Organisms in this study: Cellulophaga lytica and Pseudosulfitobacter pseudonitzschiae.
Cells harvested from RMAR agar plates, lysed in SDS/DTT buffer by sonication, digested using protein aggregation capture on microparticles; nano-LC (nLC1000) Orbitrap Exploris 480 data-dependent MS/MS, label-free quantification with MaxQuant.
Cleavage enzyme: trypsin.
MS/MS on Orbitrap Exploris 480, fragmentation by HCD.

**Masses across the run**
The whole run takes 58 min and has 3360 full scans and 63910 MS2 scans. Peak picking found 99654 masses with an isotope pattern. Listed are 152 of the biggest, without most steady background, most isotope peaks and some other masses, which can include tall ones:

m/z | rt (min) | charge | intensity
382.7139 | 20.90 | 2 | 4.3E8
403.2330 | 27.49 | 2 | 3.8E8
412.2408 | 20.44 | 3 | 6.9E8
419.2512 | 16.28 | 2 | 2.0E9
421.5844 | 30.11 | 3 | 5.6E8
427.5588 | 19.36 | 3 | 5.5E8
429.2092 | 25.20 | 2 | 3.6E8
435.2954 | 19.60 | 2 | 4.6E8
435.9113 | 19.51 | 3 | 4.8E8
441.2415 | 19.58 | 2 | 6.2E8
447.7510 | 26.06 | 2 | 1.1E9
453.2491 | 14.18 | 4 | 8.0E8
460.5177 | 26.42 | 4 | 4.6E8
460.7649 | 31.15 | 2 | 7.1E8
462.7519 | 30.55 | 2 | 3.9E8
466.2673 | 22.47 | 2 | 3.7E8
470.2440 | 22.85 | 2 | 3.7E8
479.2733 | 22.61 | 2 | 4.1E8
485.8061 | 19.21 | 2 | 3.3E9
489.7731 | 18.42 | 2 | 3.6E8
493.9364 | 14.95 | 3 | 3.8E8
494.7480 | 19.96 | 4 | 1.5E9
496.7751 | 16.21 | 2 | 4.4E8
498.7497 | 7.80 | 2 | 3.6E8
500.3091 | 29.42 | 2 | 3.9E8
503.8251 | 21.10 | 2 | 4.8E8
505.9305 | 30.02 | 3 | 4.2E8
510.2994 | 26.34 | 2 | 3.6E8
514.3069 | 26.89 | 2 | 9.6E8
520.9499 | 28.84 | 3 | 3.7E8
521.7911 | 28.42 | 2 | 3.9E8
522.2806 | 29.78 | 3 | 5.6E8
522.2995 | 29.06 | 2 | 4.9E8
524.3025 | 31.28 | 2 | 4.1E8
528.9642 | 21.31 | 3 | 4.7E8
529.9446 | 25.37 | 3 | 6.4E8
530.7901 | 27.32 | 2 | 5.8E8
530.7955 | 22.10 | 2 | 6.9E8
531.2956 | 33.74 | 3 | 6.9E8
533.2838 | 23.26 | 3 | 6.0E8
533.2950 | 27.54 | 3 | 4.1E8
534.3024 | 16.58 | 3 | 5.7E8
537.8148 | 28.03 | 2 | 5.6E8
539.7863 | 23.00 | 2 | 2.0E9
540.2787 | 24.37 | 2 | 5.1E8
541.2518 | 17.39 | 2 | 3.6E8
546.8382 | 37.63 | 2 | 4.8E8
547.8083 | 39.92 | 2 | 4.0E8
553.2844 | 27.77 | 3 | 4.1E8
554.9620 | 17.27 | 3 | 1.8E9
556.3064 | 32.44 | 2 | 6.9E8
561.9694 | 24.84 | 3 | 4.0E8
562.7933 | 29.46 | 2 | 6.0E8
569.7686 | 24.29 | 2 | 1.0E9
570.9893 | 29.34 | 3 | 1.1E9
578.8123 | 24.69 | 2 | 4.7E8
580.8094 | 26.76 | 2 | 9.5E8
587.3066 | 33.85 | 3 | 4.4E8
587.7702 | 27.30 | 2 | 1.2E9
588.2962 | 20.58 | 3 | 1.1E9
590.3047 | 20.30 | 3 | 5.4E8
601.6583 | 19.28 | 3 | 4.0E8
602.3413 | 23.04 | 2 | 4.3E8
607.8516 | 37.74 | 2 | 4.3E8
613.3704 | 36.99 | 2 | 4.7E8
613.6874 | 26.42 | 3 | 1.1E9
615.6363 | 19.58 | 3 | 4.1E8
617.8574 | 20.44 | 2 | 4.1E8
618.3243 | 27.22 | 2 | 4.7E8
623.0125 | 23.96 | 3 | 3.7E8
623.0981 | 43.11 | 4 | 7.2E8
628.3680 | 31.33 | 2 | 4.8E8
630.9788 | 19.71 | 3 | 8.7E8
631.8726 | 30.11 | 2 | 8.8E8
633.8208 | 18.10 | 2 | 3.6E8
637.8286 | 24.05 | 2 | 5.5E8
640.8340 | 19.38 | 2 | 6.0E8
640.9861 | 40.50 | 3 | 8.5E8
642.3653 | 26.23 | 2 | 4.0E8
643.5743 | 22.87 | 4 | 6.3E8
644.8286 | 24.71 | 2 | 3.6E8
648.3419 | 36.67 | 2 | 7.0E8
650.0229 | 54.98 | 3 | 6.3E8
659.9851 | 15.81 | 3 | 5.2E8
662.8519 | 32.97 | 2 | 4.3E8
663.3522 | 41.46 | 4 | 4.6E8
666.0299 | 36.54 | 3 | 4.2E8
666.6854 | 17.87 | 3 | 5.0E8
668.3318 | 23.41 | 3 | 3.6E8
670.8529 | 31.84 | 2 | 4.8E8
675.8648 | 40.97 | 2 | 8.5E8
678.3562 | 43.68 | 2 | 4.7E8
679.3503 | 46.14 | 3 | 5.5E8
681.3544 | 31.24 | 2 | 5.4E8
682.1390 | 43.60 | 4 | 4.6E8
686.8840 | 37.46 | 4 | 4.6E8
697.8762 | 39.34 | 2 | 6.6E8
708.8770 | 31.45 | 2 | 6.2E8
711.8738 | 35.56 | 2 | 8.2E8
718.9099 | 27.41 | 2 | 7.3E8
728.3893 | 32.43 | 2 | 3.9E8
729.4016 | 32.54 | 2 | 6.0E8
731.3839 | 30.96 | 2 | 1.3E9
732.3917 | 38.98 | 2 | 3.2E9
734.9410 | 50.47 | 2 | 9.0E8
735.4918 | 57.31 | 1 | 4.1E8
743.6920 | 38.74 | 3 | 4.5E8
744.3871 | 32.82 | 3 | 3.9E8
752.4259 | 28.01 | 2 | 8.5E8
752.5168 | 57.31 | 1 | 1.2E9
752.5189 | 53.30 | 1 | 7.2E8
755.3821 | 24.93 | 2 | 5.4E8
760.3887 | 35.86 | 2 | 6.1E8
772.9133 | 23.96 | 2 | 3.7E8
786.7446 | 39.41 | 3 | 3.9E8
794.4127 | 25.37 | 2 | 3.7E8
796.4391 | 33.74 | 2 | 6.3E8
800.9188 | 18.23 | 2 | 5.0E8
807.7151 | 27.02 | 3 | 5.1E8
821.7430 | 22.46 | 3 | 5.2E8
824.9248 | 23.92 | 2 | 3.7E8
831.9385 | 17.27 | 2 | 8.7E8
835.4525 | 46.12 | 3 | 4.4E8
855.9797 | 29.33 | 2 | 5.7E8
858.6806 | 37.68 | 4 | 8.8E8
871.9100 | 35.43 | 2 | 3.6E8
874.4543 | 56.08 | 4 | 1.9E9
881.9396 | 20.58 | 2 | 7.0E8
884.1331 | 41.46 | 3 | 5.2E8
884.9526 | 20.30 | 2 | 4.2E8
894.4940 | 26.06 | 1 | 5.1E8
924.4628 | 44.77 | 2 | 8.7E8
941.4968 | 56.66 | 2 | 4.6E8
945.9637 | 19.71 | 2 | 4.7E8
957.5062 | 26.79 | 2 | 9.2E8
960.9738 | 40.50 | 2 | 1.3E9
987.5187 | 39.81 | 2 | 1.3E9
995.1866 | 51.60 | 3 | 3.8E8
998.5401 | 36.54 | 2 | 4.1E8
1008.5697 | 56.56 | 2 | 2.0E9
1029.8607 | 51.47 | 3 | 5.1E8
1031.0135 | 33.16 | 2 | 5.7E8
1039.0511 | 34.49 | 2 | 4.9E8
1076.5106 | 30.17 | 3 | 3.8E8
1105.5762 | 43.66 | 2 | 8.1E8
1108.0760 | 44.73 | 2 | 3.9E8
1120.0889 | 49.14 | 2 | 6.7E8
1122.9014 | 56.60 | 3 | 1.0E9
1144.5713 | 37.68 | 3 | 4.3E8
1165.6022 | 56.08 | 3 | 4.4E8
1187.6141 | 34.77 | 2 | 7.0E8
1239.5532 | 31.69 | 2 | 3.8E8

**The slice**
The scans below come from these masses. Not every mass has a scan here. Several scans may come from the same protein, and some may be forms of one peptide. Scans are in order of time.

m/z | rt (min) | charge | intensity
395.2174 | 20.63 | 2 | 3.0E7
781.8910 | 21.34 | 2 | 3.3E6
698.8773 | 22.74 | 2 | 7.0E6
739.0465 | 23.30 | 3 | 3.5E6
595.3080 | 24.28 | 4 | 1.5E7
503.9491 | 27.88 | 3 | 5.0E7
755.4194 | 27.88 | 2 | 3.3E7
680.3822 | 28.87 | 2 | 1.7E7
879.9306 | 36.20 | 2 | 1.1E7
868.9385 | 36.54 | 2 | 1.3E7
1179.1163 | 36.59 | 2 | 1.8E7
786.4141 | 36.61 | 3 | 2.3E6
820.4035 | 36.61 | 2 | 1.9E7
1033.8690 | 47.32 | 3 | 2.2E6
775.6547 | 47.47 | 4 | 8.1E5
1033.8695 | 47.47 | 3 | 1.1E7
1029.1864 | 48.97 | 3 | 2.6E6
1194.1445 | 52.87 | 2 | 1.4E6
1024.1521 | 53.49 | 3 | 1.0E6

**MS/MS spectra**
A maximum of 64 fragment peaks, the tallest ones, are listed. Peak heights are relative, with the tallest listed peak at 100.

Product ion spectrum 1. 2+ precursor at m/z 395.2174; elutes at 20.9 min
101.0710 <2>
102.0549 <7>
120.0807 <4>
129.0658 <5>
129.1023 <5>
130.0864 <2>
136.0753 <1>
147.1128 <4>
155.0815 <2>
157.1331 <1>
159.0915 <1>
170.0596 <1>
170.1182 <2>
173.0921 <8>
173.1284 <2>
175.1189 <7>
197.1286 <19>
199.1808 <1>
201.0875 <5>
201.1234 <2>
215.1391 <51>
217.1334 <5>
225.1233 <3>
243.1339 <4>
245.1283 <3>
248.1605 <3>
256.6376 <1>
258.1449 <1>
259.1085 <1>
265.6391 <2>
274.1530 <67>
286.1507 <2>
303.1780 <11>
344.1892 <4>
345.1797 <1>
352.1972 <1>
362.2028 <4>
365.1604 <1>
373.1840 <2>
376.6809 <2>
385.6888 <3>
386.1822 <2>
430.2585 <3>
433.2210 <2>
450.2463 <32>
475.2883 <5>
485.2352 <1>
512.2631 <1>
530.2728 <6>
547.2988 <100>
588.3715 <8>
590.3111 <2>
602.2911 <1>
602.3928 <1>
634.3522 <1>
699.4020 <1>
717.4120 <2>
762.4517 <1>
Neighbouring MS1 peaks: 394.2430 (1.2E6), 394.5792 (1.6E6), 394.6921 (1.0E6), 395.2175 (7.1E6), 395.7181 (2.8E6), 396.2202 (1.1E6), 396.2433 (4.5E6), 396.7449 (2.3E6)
Assignment: unidentified

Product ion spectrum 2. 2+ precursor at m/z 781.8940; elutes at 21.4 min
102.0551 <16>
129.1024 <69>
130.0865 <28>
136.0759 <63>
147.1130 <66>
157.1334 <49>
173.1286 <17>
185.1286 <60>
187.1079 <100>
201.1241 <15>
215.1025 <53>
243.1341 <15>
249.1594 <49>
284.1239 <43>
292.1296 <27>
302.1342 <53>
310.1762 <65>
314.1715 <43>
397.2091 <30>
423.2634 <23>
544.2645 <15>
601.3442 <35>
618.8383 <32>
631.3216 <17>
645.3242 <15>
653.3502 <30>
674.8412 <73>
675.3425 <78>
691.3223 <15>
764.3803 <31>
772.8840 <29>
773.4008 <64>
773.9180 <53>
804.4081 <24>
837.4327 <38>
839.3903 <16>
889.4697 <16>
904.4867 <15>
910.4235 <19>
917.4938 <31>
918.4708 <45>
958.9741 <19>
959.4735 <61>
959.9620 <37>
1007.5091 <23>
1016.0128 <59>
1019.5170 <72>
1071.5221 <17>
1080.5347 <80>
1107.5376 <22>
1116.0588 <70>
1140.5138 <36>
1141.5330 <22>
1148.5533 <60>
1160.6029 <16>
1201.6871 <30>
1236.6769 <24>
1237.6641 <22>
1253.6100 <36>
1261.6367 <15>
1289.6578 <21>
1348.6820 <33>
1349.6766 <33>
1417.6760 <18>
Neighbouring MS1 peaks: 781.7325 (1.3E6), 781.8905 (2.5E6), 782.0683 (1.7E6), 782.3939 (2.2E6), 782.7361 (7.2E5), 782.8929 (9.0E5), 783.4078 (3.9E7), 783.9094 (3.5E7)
Assignment: DVSLETHQTELYK
Assignment confidence: 99%
Source protein: Amidohydrolase 3 (Celly_0273, F0RH70)
Peak annotations: {"a2": 187.11, "y11++ iso1": 675.34, "y11++": 674.84, "y8": 1019.52, "y1-H2O": 129.10, "y1": 147.11, "y2": 310.18, "imm(Y)": 136.08, "y9": 1148.55, "b3": 302.13, "b2": 215.10, "y7": 918.47, "b3-H2O": 284.12, "b11": 1253.61, "b10": 1140.51, "y11 iso1": 1349.68, "y11": 1348.68, "y6-NH3": 764.38, "y5": 653.35, "b4-H2O": 397.21, "p-H2O++": 772.88, "y1-NH3": 130.09, "y3": 423.26, "b8": 910.42, "y10++": 631.32, "int SL-CO": 173.13, "imm(E)": 102.06, "y10": 1261.64, "int SL": 201.12, "int LE": 243.13, "b5": 544.26}

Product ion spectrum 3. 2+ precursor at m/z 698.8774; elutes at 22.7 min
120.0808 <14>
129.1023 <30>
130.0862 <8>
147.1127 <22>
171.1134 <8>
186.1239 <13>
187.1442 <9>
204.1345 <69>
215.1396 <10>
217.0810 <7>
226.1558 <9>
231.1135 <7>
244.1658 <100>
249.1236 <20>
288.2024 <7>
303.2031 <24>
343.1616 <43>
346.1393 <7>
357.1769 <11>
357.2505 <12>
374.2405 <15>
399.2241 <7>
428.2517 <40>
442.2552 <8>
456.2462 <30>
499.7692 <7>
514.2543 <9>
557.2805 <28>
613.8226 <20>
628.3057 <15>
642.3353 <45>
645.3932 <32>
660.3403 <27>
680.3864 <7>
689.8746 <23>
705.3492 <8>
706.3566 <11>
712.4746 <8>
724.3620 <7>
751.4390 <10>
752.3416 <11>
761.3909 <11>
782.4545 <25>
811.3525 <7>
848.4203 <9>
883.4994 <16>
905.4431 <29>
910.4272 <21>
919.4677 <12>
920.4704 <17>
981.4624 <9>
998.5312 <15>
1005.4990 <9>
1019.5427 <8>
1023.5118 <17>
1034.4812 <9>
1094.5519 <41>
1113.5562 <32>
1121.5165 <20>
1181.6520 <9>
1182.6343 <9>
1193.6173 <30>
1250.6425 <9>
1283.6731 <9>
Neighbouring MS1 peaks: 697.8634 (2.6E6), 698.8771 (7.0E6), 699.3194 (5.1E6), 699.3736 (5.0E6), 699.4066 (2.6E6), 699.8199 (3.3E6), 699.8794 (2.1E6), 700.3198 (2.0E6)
Assignment: LGIDDTHGTLAVGK
Assignment confidence: 99%
Source protein: Amidohydrolase 3 (Celly_0273, F0RH70)
Peak annotations: {"y2": 204.13, "y13++": 642.34, "b11": 1094.55, "y11": 1113.56, "y7": 645.39, "y1-H2O": 129.10, "b12": 1193.62, "y11++": 557.28, "y8": 782.45, "y3": 303.20, "p-H2O++": 689.87, "y1": 147.11, "b9": 910.43, "y12++": 613.82, "b10": 1023.51, "y9": 883.50, "y10": 998.53, "y4": 374.24, "y2-H2O": 186.12, "int TL": 215.14, "b5": 514.25, "y13": 1283.67, "int TL-CO": 187.14, "b10-H2O": 1005.50, "b13": 1250.64, "y1-NH3": 130.09, "y9++": 442.26, "b2": 171.11, "b4": 399.22, "y10++": 499.77, "int DT": 217.08}

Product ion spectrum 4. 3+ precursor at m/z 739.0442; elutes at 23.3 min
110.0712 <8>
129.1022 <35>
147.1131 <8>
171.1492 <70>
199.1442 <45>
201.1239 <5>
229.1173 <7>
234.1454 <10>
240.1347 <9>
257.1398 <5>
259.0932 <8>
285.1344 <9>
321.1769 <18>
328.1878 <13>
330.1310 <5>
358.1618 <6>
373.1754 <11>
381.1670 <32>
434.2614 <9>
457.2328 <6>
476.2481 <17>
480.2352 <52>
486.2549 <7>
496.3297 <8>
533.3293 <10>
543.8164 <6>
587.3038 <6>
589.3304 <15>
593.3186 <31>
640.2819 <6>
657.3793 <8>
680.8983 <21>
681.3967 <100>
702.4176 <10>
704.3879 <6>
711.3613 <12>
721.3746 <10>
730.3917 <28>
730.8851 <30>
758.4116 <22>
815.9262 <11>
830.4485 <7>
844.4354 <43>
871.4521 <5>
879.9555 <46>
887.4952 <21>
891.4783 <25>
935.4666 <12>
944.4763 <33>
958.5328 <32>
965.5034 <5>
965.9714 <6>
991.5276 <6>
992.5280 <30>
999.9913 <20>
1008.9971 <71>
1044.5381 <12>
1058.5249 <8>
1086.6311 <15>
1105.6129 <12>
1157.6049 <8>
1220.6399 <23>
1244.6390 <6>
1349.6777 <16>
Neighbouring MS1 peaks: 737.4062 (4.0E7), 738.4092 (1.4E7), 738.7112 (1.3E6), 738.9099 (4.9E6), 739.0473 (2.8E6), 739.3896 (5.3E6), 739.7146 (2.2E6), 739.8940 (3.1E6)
Assignment: unassigned

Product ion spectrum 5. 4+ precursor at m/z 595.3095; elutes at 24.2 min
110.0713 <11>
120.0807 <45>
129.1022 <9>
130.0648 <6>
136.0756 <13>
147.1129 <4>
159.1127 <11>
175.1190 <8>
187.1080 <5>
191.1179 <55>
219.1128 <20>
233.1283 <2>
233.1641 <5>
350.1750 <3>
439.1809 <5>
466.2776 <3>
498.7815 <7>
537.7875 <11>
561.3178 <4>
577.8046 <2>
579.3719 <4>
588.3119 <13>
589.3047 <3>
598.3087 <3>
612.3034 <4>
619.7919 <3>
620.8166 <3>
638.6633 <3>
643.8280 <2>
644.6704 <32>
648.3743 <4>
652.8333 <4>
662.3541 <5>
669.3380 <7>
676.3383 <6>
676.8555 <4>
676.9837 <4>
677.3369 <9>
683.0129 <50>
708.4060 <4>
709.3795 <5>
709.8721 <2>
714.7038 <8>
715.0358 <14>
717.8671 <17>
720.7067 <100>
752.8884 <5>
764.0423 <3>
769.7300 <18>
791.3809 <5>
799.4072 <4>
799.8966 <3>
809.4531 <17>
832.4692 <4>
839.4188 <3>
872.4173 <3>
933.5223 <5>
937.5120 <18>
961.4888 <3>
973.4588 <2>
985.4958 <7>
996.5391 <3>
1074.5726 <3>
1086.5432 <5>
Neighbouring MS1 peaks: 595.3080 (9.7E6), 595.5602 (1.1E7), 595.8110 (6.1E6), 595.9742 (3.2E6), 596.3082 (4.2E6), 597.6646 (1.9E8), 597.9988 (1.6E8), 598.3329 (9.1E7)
Assignment: AFIDGRDVSLETHQTELYKR
Assignment confidence: 99%
Source protein: Amidohydrolase 3 (Celly_0273, F0RH70)
Peak annotations: {"y18+++": 720.71, "a2": 191.12, "y17+++": 683.01, "imm(F)": 120.08, "y16+++": 644.67, "b2": 219.11, "y19+++": 769.73, "y7": 937.51, "y6": 809.45, "y9++": 588.31, "imm(Y)": 136.08, "imm(H)": 110.07, "b10++": 537.79, "int VS-CO": 159.11, "y1": 175.12, "y11++": 709.38, "int VS": 187.11, "y12++": 752.89, "y5": 708.41, "b12++": 652.83, "b10": 1074.57, "y3": 466.28, "b12-H2O++": 643.83}

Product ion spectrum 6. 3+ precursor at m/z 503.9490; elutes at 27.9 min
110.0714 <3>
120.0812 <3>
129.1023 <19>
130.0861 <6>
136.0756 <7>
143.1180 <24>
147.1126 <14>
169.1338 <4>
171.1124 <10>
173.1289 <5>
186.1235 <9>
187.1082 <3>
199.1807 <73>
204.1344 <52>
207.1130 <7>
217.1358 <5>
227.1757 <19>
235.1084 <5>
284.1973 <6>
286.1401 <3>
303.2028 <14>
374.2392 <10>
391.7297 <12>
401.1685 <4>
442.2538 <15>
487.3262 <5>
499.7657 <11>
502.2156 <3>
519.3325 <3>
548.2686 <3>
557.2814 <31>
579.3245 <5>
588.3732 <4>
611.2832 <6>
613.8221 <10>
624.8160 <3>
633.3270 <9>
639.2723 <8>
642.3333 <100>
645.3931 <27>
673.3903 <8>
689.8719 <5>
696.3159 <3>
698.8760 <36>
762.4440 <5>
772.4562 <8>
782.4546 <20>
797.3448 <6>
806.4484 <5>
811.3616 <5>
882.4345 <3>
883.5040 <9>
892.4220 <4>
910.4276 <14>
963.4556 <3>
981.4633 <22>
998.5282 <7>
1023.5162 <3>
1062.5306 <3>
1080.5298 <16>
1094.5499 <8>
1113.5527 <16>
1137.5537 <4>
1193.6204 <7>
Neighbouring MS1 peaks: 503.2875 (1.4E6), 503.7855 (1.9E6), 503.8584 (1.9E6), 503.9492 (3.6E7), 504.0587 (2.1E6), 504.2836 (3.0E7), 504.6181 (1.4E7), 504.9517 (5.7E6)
Relative to scan 3, this peptide measures about 113.08 Da heavier. Recurring here: scan 3's y9, y9++, y10, y10++, y11, y11++, y12++ and y13++. Shifted by that mass: scan 3's b2 to 284.20 (b3 here), b9 to 1023.52 (b10 here).
Assignment: ILGIDDTHGTLAVGK
Assignment confidence: 99%
Source protein: Amidohydrolase 3 (Celly_0273, F0RH70)
Peak annotations: {"y13++": 642.33, "a2": 199.18, "y2": 204.13, "y14++": 698.88, "y11++": 557.28, "y7": 645.39, "int LG-CO": 143.12, "y8": 782.45, "y1-H2O": 129.10, "b2": 227.18, "y11": 1113.55, "y9++": 442.25, "y1": 147.11, "y3": 303.20, "y8++": 391.73, "y10++": 499.77, "int LG": 171.11, "y12++": 613.82, "y4": 374.24, "y2-H2O": 186.12, "y13-H2O++": 633.33, "y9": 883.50, "y10": 998.53, "y1-NH3": 130.09, "b3": 284.20, "y14-H2O++": 689.87, "y5": 487.33, "y6": 588.37, "int GIDD": 401.17, "imm(H)": 110.07, "int GID": 286.14, "b10": 1023.52, "y2-NH3": 187.11}

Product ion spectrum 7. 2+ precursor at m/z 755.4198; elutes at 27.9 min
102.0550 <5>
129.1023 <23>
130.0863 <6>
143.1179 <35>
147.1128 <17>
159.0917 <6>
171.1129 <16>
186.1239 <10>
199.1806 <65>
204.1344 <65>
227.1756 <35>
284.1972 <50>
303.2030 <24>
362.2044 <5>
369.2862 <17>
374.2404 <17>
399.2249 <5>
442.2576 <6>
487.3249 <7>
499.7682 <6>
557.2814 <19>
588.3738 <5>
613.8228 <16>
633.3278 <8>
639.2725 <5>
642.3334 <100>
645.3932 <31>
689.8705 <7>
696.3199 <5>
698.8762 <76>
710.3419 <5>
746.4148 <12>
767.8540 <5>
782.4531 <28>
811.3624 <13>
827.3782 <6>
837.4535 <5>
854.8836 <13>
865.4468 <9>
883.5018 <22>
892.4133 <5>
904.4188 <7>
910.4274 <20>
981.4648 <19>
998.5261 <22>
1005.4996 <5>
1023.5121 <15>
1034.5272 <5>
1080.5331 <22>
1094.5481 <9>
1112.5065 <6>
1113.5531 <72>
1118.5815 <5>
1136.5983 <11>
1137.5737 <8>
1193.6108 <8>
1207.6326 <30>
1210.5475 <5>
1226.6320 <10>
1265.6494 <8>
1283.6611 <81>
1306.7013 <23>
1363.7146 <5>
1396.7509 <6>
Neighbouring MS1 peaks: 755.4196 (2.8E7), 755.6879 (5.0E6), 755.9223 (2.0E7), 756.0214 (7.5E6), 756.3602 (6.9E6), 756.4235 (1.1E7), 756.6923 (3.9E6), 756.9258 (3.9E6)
Same neutral mass as scan 6, at another charge and at about the same time. The peaks in common include scan 6's y9++, y10, y10++, y11, y11++, y12++, y13++ and y14++.
Assignment: ILGIDDTHGTLAVGK
Assignment confidence: 99%
Source protein: Amidohydrolase 3 (Celly_0273, F0RH70)
Peak annotations: {"y13++": 642.33, "y13": 1283.66, "y14++": 698.88, "y11": 1113.55, "a2": 199.18, "y2": 204.13, "b3": 284.20, "int LG-CO": 143.12, "b2": 227.18, "y7": 645.39, "b12": 1207.63, "y8": 782.45, "y3": 303.20, "b13": 1306.70, "y1-H2O": 129.10, "y9": 883.50, "y10": 998.53, "y11++": 557.28, "y4": 374.24, "y1": 147.11, "y12++": 613.82, "int LG": 171.11, "b10": 1023.51, "p-H2O++": 746.41, "b11": 1136.60, "y2-H2O": 186.12, "y12": 1226.63, "b8": 865.45, "y13-H2O": 1265.65, "y13-H2O++": 633.33, "y14-H2O++": 689.87, "y5": 487.32, "y14": 1396.75, "y9++": 442.26, "y10++": 499.77, "y1-NH3": 130.09, "y6": 588.37, "b14": 1363.71, "b10-H2O": 1005.50, "int LGID": 399.22, "b11-H2O": 1118.58, "a8": 837.45}

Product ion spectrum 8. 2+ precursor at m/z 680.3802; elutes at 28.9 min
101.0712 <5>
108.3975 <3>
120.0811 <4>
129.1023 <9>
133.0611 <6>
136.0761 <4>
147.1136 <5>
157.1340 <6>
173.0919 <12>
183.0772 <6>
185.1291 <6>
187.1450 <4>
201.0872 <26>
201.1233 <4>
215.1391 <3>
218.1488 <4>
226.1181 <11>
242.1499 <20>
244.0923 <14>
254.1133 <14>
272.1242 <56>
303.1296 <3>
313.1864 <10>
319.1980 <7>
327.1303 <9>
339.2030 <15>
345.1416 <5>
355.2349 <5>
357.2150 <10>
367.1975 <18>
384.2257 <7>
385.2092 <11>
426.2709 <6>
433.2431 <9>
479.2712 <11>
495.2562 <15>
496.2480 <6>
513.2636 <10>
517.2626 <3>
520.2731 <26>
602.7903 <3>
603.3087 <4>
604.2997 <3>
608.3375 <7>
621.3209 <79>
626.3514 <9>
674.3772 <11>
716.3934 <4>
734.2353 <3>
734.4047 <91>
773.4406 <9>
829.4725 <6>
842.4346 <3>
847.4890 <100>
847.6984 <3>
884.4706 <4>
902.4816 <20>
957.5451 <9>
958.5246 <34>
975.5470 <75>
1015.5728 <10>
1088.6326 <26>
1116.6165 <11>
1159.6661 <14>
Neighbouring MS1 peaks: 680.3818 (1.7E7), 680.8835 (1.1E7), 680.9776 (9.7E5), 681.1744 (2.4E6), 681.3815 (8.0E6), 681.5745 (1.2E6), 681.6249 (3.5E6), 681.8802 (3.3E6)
Assignment: EAALQLITSNTAK
Assignment confidence: 99%
Source protein: Amidohydrolase 3 (Celly_0273, F0RH70)
Peak annotations: {"y8": 847.49, "y7": 734.40, "y6": 621.32, "y9": 975.55, "b3": 272.12, "y9-NH3": 958.52, "b2": 201.09, "y10": 1088.63, "y5": 520.27, "int LQ": 242.15, "b4-H2O": 367.20, "b5-H2O": 495.26, "b3-H2O": 254.11, "y11": 1159.67, "a2": 173.09, "y9-H2O++": 479.27, "b4": 385.21, "a4": 357.22, "b5": 513.26, "int ALQ": 313.19, "b6": 626.35, "y1-H2O": 129.10, "y9-H2O": 957.55, "y4": 433.24, "b6-H2O": 608.34, "y3": 319.20, "int AALQ": 384.23, "b2-H2O": 183.08, "int AL-CO": 157.13, "int ALQL": 426.27, "y8-H2O": 829.47, "int AL": 185.13, "imm(Q)": 101.07, "y1": 147.11, "int LQL": 355.23, "y6-H2O": 603.31, "y7-H2O": 716.39, "y2": 218.15, "int IT-CO": 187.15, "y2-NH3": 201.12, "int IT": 215.14, "y6-NH3": 604.30, "int TSN": 303.13}

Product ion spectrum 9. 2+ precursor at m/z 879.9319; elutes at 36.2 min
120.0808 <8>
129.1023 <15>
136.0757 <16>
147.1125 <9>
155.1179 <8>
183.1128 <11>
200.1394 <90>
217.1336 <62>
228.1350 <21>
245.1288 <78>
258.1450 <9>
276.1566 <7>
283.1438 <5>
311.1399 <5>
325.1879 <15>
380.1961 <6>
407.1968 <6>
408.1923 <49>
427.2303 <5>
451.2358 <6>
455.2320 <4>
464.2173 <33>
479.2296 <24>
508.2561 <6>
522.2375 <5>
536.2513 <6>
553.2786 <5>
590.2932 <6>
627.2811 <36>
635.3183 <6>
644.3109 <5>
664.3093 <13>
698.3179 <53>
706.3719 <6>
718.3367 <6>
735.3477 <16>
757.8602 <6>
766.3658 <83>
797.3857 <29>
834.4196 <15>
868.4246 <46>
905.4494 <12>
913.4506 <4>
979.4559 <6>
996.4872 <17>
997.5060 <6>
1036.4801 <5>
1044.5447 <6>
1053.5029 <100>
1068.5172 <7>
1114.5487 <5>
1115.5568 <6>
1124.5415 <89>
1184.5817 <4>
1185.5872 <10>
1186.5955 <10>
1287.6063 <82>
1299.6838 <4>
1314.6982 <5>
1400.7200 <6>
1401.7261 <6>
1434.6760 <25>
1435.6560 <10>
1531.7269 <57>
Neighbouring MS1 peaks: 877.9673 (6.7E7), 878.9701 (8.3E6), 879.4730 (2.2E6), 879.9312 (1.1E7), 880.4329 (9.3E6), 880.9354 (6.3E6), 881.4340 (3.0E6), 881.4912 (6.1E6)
Assignment: NLPFYAGQAVAYGMEK
Assignment confidence: 99%
Source protein: Amidohydrolase 3 (Celly_0273, F0RH70)
Peak annotations: {"y10": 1053.50, "a2": 200.14, "y11": 1124.54, "y14++": 766.37, "y12": 1287.61, "int PF": 245.13, "int PF-CO": 217.13, "y14": 1531.73, "y6": 698.32, "int PFY": 408.19, "y8": 868.42, "y5": 627.28, "y4": 464.22, "y7": 797.39, "y13": 1434.68, "int PFYA": 479.23, "b2": 228.14, "y9": 996.49, "imm(Y)": 136.08, "b3": 325.19, "y1-H2O": 129.10, "int PFYAGQ": 664.31, "y1": 147.11, "y2-H2O": 258.15, "imm(F)": 120.08, "y2": 276.16, "b5": 635.32, "y3": 407.20, "y14-NH3++": 757.86, "y9-NH3": 979.46, "b11-NH3": 1115.56, "int PFYAG": 536.25, "y10-NH3": 1036.48, "int FY": 311.14, "int FY-CO": 283.14, "y12++": 644.31, "b4-NH3": 455.23}

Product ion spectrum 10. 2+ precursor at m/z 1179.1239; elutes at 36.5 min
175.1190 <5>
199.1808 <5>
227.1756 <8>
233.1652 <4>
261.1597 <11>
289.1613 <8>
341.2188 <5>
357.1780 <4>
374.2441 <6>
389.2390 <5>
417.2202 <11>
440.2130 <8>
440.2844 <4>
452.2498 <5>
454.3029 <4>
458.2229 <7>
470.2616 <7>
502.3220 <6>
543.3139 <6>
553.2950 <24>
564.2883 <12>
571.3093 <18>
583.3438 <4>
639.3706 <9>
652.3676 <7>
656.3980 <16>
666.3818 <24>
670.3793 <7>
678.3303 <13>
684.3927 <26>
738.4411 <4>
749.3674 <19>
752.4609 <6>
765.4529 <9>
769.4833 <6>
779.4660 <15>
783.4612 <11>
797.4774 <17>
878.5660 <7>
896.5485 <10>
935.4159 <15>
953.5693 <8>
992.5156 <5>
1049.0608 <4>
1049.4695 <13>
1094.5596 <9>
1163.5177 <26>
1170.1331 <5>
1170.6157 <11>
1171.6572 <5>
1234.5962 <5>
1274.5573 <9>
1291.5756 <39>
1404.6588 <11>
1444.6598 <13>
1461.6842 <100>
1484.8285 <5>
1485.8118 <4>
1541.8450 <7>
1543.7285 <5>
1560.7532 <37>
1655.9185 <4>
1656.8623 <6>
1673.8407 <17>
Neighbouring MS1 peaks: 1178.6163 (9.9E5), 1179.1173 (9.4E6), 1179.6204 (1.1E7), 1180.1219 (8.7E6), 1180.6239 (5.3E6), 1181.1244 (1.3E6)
Assignment: LLTEGGLLVGIQNNGEANFQNR
Assignment confidence: 90%
Source protein: Amidohydrolase 3 (Celly_0273, F0RH70)
Peak annotations: {"y13": 1461.68, "y11": 1291.58, "y14": 1560.75, "y10": 1163.52, "b7": 684.39, "b7-H2O": 666.38, "b6-H2O": 553.30, "y6": 749.37, "b6": 571.31, "y15": 1673.84, "b8": 797.48, "a7": 656.40, "b8-H2O": 779.47, "y13-NH3": 1444.66, "y9": 1049.47, "y5": 678.33, "y4": 564.29, "y3": 417.22, "y12": 1404.66, "b9": 896.55, "y11-NH3": 1274.56, "y2": 289.16, "b2": 227.18, "b10": 953.57, "a8": 769.48, "a6": 543.31, "y1": 175.12, "int GGLL": 341.22, "y14-NH3": 1543.73, "a2": 199.18, "int EGGL": 357.18}

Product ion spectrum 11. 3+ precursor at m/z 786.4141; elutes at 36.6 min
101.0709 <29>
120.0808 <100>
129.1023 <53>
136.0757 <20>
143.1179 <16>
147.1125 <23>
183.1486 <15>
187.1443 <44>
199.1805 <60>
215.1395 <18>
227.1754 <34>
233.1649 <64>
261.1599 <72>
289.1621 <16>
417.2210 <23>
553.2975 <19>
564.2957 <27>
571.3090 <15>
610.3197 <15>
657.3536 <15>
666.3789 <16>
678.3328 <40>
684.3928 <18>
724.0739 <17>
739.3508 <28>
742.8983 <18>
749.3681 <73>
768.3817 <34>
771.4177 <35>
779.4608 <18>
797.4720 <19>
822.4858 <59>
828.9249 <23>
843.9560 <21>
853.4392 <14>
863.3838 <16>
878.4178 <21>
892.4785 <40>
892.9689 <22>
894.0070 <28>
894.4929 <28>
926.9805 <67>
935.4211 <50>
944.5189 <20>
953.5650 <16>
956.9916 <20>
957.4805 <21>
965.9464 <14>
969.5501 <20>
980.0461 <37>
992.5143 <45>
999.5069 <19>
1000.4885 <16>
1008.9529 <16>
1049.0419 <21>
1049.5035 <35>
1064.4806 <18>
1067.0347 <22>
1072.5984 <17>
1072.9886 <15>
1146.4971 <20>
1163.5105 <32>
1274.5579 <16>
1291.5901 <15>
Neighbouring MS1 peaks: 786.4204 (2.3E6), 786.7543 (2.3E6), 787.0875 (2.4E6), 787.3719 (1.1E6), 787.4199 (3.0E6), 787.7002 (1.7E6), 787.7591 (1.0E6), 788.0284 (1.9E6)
The same neutral mass as scan 10, in a different charge state and at about the same time. Shared peaks include scan 10's b10, y2, y3, y4, y5, y6, y10 and y11.
Assignment: LLTEGGLLVGIQNNGEANFQNR
Assignment confidence: 99%
Source protein: Amidohydrolase 3 (Celly_0273, F0RH70)
Peak annotations: {"imm(F)": 120.08, "y6": 749.37, "a2": 199.18, "y5": 678.33, "b2": 227.18, "y10": 1163.51, "imm(Q)": 101.07, "y4": 564.30, "y3": 417.22, "y7": 878.42, "y10-NH3": 1146.50, "b6-H2O": 553.30, "b8": 797.47, "b8-H2O": 779.46, "b7": 684.39, "y2": 289.16, "y11-NH3": 1274.56, "b10": 953.57, "b7-H2O": 666.38, "y11": 1291.59, "b6": 571.31}

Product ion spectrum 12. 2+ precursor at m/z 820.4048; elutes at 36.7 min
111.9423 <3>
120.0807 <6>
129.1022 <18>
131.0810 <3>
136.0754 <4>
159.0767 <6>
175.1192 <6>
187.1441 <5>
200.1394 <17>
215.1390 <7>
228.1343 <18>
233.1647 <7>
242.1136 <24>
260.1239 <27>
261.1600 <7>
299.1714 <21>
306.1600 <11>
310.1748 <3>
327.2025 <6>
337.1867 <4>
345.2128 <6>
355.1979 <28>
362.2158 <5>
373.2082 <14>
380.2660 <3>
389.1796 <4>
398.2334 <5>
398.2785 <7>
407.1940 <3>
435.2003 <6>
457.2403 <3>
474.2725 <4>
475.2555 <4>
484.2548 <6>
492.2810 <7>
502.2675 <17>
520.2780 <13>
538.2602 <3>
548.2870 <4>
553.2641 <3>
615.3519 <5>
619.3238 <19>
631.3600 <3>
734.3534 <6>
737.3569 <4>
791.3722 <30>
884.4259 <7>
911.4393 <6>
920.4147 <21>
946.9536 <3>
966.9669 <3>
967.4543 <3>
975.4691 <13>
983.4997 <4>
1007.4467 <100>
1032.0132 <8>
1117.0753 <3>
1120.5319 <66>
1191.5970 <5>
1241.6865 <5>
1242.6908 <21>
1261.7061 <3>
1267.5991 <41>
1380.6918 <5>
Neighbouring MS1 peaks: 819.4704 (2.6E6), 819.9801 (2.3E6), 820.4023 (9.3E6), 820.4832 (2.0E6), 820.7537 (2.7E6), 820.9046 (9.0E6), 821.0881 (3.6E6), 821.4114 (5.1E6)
Assignment: SATLFISEGDALEMR
Assignment confidence: 99%
Source protein: Amidohydrolase 3 (Celly_0273, F0RH70)
Peak annotations: {"y9": 1007.45, "y10": 1120.53, "y11": 1267.60, "y7": 791.37, "b4-H2O": 355.20, "b3": 260.12, "b3-H2O": 242.11, "y8": 920.41, "y5": 619.32, "b5-H2O": 502.27, "b4": 373.21, "b5": 520.28, "y2": 306.16, "int LF": 261.16, "int TL": 215.14, "int LF-CO": 233.16, "a5": 492.28, "b2": 159.08, "y3": 435.20, "y1": 175.12, "y6": 734.35, "a4": 345.21, "imm(F)": 120.08, "int TL-CO": 187.14, "y12": 1380.69, "b6-H2O": 615.35, "y4": 548.29, "a2": 131.08}
Likely also present: NIAVIGAGTMGNGIAHVFAQNNYK (3+, m/z 820.76): b2 228.13, b3 299.17, y2 310.17, y4 538.26, y6 737.36, y7 884.43, y8 983.50, y10 1191.60

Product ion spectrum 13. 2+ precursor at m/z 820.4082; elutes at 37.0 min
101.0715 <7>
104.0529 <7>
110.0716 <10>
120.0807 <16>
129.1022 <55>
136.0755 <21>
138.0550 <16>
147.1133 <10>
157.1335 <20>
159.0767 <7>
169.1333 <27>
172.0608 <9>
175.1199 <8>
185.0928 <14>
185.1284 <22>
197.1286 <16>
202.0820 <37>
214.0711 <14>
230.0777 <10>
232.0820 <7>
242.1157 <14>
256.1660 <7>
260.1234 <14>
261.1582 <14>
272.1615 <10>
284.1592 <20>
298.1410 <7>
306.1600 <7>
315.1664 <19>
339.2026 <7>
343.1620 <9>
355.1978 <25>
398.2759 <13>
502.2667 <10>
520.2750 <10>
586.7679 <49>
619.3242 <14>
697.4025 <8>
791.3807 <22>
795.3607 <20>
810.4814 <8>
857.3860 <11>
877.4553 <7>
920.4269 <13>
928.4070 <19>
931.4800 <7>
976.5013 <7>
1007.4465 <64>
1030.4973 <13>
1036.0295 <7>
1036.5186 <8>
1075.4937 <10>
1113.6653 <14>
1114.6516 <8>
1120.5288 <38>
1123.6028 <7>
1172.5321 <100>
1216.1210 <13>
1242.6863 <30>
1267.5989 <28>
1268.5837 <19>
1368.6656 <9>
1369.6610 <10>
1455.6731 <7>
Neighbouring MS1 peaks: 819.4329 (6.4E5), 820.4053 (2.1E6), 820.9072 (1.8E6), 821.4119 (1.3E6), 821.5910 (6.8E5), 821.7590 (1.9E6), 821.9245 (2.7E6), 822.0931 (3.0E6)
The same precursor as scan 12 and at about the same time. The peaks in common include that scan's y1, y2, y5, y7, y8, y9, y10 and y11.
Assignment: SATLFISEGDALEMR
Assignment confidence: 99%
Source protein: Amidohydrolase 3 (Celly_0273, F0RH70)
Peak annotations: {"y9": 1007.45, "y10": 1120.53, "y11": 1267.60, "b4-H2O": 355.20, "y7": 791.38, "imm(F)": 120.08, "b3": 260.12, "y5": 619.32, "b3-H2O": 242.12, "y8": 920.43, "b5-H2O": 502.27, "b5": 520.28, "y1": 175.12, "y2": 306.16, "b2": 159.08, "imm(M)": 104.05}

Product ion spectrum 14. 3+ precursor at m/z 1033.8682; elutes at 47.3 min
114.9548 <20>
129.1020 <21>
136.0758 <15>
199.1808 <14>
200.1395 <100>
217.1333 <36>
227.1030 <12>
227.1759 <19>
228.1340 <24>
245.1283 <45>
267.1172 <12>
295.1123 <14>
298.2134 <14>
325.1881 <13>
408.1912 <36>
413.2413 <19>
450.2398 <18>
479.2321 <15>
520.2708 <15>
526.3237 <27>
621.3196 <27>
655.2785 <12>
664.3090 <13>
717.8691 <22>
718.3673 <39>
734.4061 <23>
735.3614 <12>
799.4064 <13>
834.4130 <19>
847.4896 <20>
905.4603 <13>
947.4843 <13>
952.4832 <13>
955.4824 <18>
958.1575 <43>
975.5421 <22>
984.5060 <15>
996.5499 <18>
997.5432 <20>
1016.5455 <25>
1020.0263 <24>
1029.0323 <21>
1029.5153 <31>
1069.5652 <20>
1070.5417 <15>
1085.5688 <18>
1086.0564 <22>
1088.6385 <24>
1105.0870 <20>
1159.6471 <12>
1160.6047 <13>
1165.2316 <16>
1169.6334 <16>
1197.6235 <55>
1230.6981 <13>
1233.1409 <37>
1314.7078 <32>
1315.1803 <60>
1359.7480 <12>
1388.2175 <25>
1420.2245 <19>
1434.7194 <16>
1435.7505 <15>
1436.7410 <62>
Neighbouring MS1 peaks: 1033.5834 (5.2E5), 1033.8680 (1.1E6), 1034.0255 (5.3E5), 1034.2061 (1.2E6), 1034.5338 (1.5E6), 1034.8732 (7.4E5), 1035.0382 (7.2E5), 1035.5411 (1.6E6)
Compared with scan 9, the neutral mass is about 1340.73 Da heavier. Shared peaks include scan 9's b2 and b3. Shifted by that mass, divided by the ion's charge: that scan's y14++ to 1436.74 (y27++ here).
Assignment: NLPFYAGQAVAYGMEKEAALQLITSNTAK
Assignment confidence: 99%
Source protein: Amidohydrolase 3 (Celly_0273, F0RH70)
Peak annotations: {"a2": 200.14, "y27++": 1436.74, "y23++": 1197.62, "y27+++": 958.16, "y24++": 1233.14, "int PFY": 408.19, "y6": 621.32, "y26++": 1388.22, "y10": 1088.64, "y19++": 1020.03, "b2": 228.13, "y7": 734.41, "y9": 975.54, "y1-H2O": 129.10, "y8": 847.49, "y20++": 1069.57, "y21++": 1105.09, "y18++": 984.51, "y5": 520.27, "imm(Y)": 136.08, "int PFYA": 479.23, "b3": 325.19, "y22-NH3++": 1160.60, "int PFYAGQ": 664.31, "y12": 1230.70, "y13": 1359.75}

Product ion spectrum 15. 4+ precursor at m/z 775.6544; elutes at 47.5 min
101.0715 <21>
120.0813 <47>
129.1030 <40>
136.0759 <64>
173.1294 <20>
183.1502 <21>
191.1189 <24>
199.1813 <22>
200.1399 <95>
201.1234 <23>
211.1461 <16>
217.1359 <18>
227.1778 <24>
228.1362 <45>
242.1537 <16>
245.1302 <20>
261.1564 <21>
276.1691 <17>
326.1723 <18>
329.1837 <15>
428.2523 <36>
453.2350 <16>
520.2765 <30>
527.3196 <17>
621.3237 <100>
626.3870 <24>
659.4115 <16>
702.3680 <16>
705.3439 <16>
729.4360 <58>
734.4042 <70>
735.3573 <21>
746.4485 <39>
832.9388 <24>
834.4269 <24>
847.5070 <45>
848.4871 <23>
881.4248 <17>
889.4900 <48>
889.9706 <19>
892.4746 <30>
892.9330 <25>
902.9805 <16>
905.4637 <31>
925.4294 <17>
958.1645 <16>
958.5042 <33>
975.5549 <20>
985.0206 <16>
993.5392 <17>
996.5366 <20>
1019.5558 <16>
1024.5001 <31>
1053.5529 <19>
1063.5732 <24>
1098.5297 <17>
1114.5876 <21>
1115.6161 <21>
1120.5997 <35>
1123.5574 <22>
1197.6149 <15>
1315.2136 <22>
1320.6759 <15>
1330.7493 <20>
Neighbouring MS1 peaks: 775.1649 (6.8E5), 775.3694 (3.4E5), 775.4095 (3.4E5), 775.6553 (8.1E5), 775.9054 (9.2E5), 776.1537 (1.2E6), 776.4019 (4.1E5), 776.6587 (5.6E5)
The same neutral mass as scan 14, at another charge and at about the same time. Shared peaks include scan 14's b2, y5, y6, y7, y9, y23++ and y27+++.
Assignment: NLPFYAGQAVAYGMEKEAALQLITSNTAK
Assignment confidence: 90%
Source protein: Amidohydrolase 3 (Celly_0273, F0RH70)
Peak annotations: {"y6": 621.32, "a2": 200.14, "y7": 734.40, "imm(Y)": 136.08, "imm(F)": 120.08, "b2": 228.14, "y1-H2O": 129.10, "y27+++ iso1": 958.50, "y5": 520.28, "y2-NH3": 201.12, "imm(Q)": 101.07, "b11-H2O": 1114.59, "y9": 975.55, "y17++": 902.98, "int AVA": 242.15, "y27+++": 958.16, "int KEA": 329.18, "y23++": 1197.61}

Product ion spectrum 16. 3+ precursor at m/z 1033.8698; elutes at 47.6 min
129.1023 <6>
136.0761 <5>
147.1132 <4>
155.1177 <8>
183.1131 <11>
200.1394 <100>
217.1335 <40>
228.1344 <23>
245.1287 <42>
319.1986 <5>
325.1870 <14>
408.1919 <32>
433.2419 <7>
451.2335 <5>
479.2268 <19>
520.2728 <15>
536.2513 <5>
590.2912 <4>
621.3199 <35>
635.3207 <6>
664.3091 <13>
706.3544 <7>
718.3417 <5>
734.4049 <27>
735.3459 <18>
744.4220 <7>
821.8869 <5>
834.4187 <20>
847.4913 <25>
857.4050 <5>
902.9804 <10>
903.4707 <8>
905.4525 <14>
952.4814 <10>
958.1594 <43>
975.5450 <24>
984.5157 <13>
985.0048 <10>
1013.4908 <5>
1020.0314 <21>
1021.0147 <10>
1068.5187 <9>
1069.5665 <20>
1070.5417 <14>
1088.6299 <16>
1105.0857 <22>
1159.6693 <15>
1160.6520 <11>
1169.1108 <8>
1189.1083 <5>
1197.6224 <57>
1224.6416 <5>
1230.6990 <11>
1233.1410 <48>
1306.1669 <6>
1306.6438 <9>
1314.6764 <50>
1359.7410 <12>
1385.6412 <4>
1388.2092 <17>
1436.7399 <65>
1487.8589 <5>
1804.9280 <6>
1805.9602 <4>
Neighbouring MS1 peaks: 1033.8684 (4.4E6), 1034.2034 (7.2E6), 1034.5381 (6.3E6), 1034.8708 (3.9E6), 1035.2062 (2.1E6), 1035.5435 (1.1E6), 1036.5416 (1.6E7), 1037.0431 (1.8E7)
The same neutral mass as scan 15, in a different charge state and at about the same time. The peaks in common include scan 15's b2, y5, y6, y7, y9, y17++, y23++ and y27+++.
Assignment: NLPFYAGQAVAYGMEKEAALQLITSNTAK
Assignment confidence: 99%
Source protein: Amidohydrolase 3 (Celly_0273, F0RH70)
Peak annotations: {"a2": 200.14, "y27++": 1436.74, "y23++": 1197.62, "y25++": 1314.68, "y24++": 1233.14, "y27+++": 958.16, "int PF": 245.13, "int PF-CO": 217.13, "y6": 621.32, "int PFY": 408.19, "y7": 734.40, "y8": 847.49, "y9": 975.55, "b2": 228.13, "y21++": 1105.09, "y19++": 1020.03, "y20++": 1069.57, "int PFYA": 479.23, "y26++": 1388.21, "y10": 1088.63, "y11": 1159.67, "y5": 520.27, "b3": 325.19, "int PFYAGQ": 664.31, "y18++": 984.52, "y13": 1359.74, "y12": 1230.70, "y17++": 902.98, "y22++": 1169.11, "b6": 706.35, "y4": 433.24, "y14++": 744.42, "y1-H2O": 129.10, "y25-NH3++": 1306.17, "b5": 635.32, "y24-NH3++": 1224.64, "y23-NH3++": 1189.11, "imm(Y)": 136.08, "y3": 319.20, "int PFYAG": 536.25, "y14": 1487.86, "y1": 147.11}

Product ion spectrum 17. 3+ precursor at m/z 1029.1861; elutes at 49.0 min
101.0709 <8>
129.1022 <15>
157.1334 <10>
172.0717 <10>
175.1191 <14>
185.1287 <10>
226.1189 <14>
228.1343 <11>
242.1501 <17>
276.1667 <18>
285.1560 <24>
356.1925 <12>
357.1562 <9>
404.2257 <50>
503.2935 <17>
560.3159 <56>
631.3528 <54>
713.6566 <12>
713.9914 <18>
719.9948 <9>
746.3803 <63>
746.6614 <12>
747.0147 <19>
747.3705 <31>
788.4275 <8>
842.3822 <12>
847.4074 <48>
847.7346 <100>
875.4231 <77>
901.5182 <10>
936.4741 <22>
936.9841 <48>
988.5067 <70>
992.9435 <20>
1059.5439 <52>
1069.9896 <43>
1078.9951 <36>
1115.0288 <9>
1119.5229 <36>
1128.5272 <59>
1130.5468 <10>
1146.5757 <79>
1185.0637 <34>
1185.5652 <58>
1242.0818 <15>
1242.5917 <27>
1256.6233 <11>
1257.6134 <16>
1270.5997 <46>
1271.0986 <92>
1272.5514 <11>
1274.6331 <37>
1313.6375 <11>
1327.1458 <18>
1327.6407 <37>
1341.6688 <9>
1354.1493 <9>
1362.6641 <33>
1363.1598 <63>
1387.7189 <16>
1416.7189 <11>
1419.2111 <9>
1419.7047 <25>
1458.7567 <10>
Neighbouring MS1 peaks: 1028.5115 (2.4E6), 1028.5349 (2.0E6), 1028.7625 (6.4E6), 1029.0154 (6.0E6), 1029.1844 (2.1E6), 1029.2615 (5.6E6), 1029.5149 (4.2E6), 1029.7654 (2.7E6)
Assignment: unassigned

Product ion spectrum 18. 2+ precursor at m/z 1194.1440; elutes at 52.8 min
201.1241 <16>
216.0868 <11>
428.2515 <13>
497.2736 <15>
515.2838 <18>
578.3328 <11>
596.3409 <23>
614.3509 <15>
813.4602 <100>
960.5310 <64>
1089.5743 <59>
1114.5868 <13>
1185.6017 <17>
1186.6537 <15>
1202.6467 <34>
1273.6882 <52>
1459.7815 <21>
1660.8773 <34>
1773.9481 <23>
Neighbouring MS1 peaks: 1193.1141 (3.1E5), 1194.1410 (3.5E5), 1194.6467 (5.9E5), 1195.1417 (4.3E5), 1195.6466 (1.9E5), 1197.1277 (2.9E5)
Assignment: SIINSVISNWAIEFPSQNVIR
Assignment confidence: 99%
Source protein: Uncharacterized protein (Celly_2253, F0RFU8)
Peak annotations: {"y7": 813.46, "y8": 960.53, "y9": 1089.57, "y11": 1273.69, "y14": 1660.88, "y10": 1202.65, "y15": 1773.95, "b6-H2O": 596.34, "y12": 1459.78, "b5": 515.28, "b2": 201.12, "b5-H2O": 497.27, "b6": 614.35, "b10": 1114.59, "b4": 428.25}

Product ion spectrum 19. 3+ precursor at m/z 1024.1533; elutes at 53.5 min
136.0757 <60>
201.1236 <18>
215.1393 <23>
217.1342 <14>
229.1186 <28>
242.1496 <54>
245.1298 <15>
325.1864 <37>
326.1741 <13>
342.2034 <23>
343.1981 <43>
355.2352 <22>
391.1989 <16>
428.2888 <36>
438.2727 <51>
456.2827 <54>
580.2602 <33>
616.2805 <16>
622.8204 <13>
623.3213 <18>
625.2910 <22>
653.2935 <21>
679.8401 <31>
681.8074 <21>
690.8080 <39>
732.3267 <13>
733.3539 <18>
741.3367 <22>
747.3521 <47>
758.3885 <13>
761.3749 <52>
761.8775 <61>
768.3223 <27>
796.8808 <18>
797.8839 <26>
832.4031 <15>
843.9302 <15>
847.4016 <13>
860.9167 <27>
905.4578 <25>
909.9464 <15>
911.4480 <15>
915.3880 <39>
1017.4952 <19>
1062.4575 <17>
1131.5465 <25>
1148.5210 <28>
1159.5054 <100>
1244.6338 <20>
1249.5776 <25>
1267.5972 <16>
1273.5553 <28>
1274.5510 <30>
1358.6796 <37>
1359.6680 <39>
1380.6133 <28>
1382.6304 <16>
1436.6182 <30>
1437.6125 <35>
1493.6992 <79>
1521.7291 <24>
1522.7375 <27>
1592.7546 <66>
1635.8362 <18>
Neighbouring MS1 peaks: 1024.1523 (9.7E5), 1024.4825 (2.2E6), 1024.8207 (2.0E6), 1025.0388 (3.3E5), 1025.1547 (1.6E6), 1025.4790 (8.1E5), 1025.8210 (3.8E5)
Assignment: unidentified

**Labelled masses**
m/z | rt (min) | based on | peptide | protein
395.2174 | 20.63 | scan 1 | not assigned | -
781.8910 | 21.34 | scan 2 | DVSLETHQTELYK | Amidohydrolase 3 (F0RH70)
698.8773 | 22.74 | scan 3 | LGIDDTHGTLAVGK | Amidohydrolase 3 (F0RH70)
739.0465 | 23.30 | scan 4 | not assigned | -
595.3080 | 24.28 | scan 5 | AFIDGRDVSLETHQTELYKR | Amidohydrolase 3 (F0RH70)
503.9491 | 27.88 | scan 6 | ILGIDDTHGTLAVGK | Amidohydrolase 3 (F0RH70)
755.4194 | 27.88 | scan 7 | ILGIDDTHGTLAVGK | Amidohydrolase 3 (F0RH70)
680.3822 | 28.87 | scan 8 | EAALQLITSNTAK | Amidohydrolase 3 (F0RH70)
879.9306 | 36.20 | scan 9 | NLPFYAGQAVAYGMEK | Amidohydrolase 3 (F0RH70)
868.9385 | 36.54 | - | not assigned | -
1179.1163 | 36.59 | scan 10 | LLTEGGLLVGIQNNGEANFQNR | Amidohydrolase 3 (F0RH70)
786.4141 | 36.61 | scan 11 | LLTEGGLLVGIQNNGEANFQNR | Amidohydrolase 3 (F0RH70)
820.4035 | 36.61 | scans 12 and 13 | SATLFISEGDALEMR | Amidohydrolase 3 (F0RH70)
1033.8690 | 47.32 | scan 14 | NLPFYAGQAVAYGMEKEAALQLITSNTAK | Amidohydrolase 3 (F0RH70)
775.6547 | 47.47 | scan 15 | NLPFYAGQAVAYGMEKEAALQLITSNTAK | Amidohydrolase 3 (F0RH70)
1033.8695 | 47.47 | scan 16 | NLPFYAGQAVAYGMEKEAALQLITSNTAK | Amidohydrolase 3 (F0RH70)
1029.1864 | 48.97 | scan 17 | not assigned | -
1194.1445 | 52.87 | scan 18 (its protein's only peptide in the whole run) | SIINSVISNWAIEFPSQNVIR | Uncharacterized protein (F0RFU8) (rests on one peptide)
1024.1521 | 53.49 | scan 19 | not assigned | -

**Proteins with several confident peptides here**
- Scans 2, 3, 5, 6, 7, 8, 9, 10, 11, 12, 13, 14, 15 and 16: 9 peptides of Amidohydrolase 3 (Celly_0273, F0RH70). These scans cover residues 316-396 and 403-422 of its 431 residues.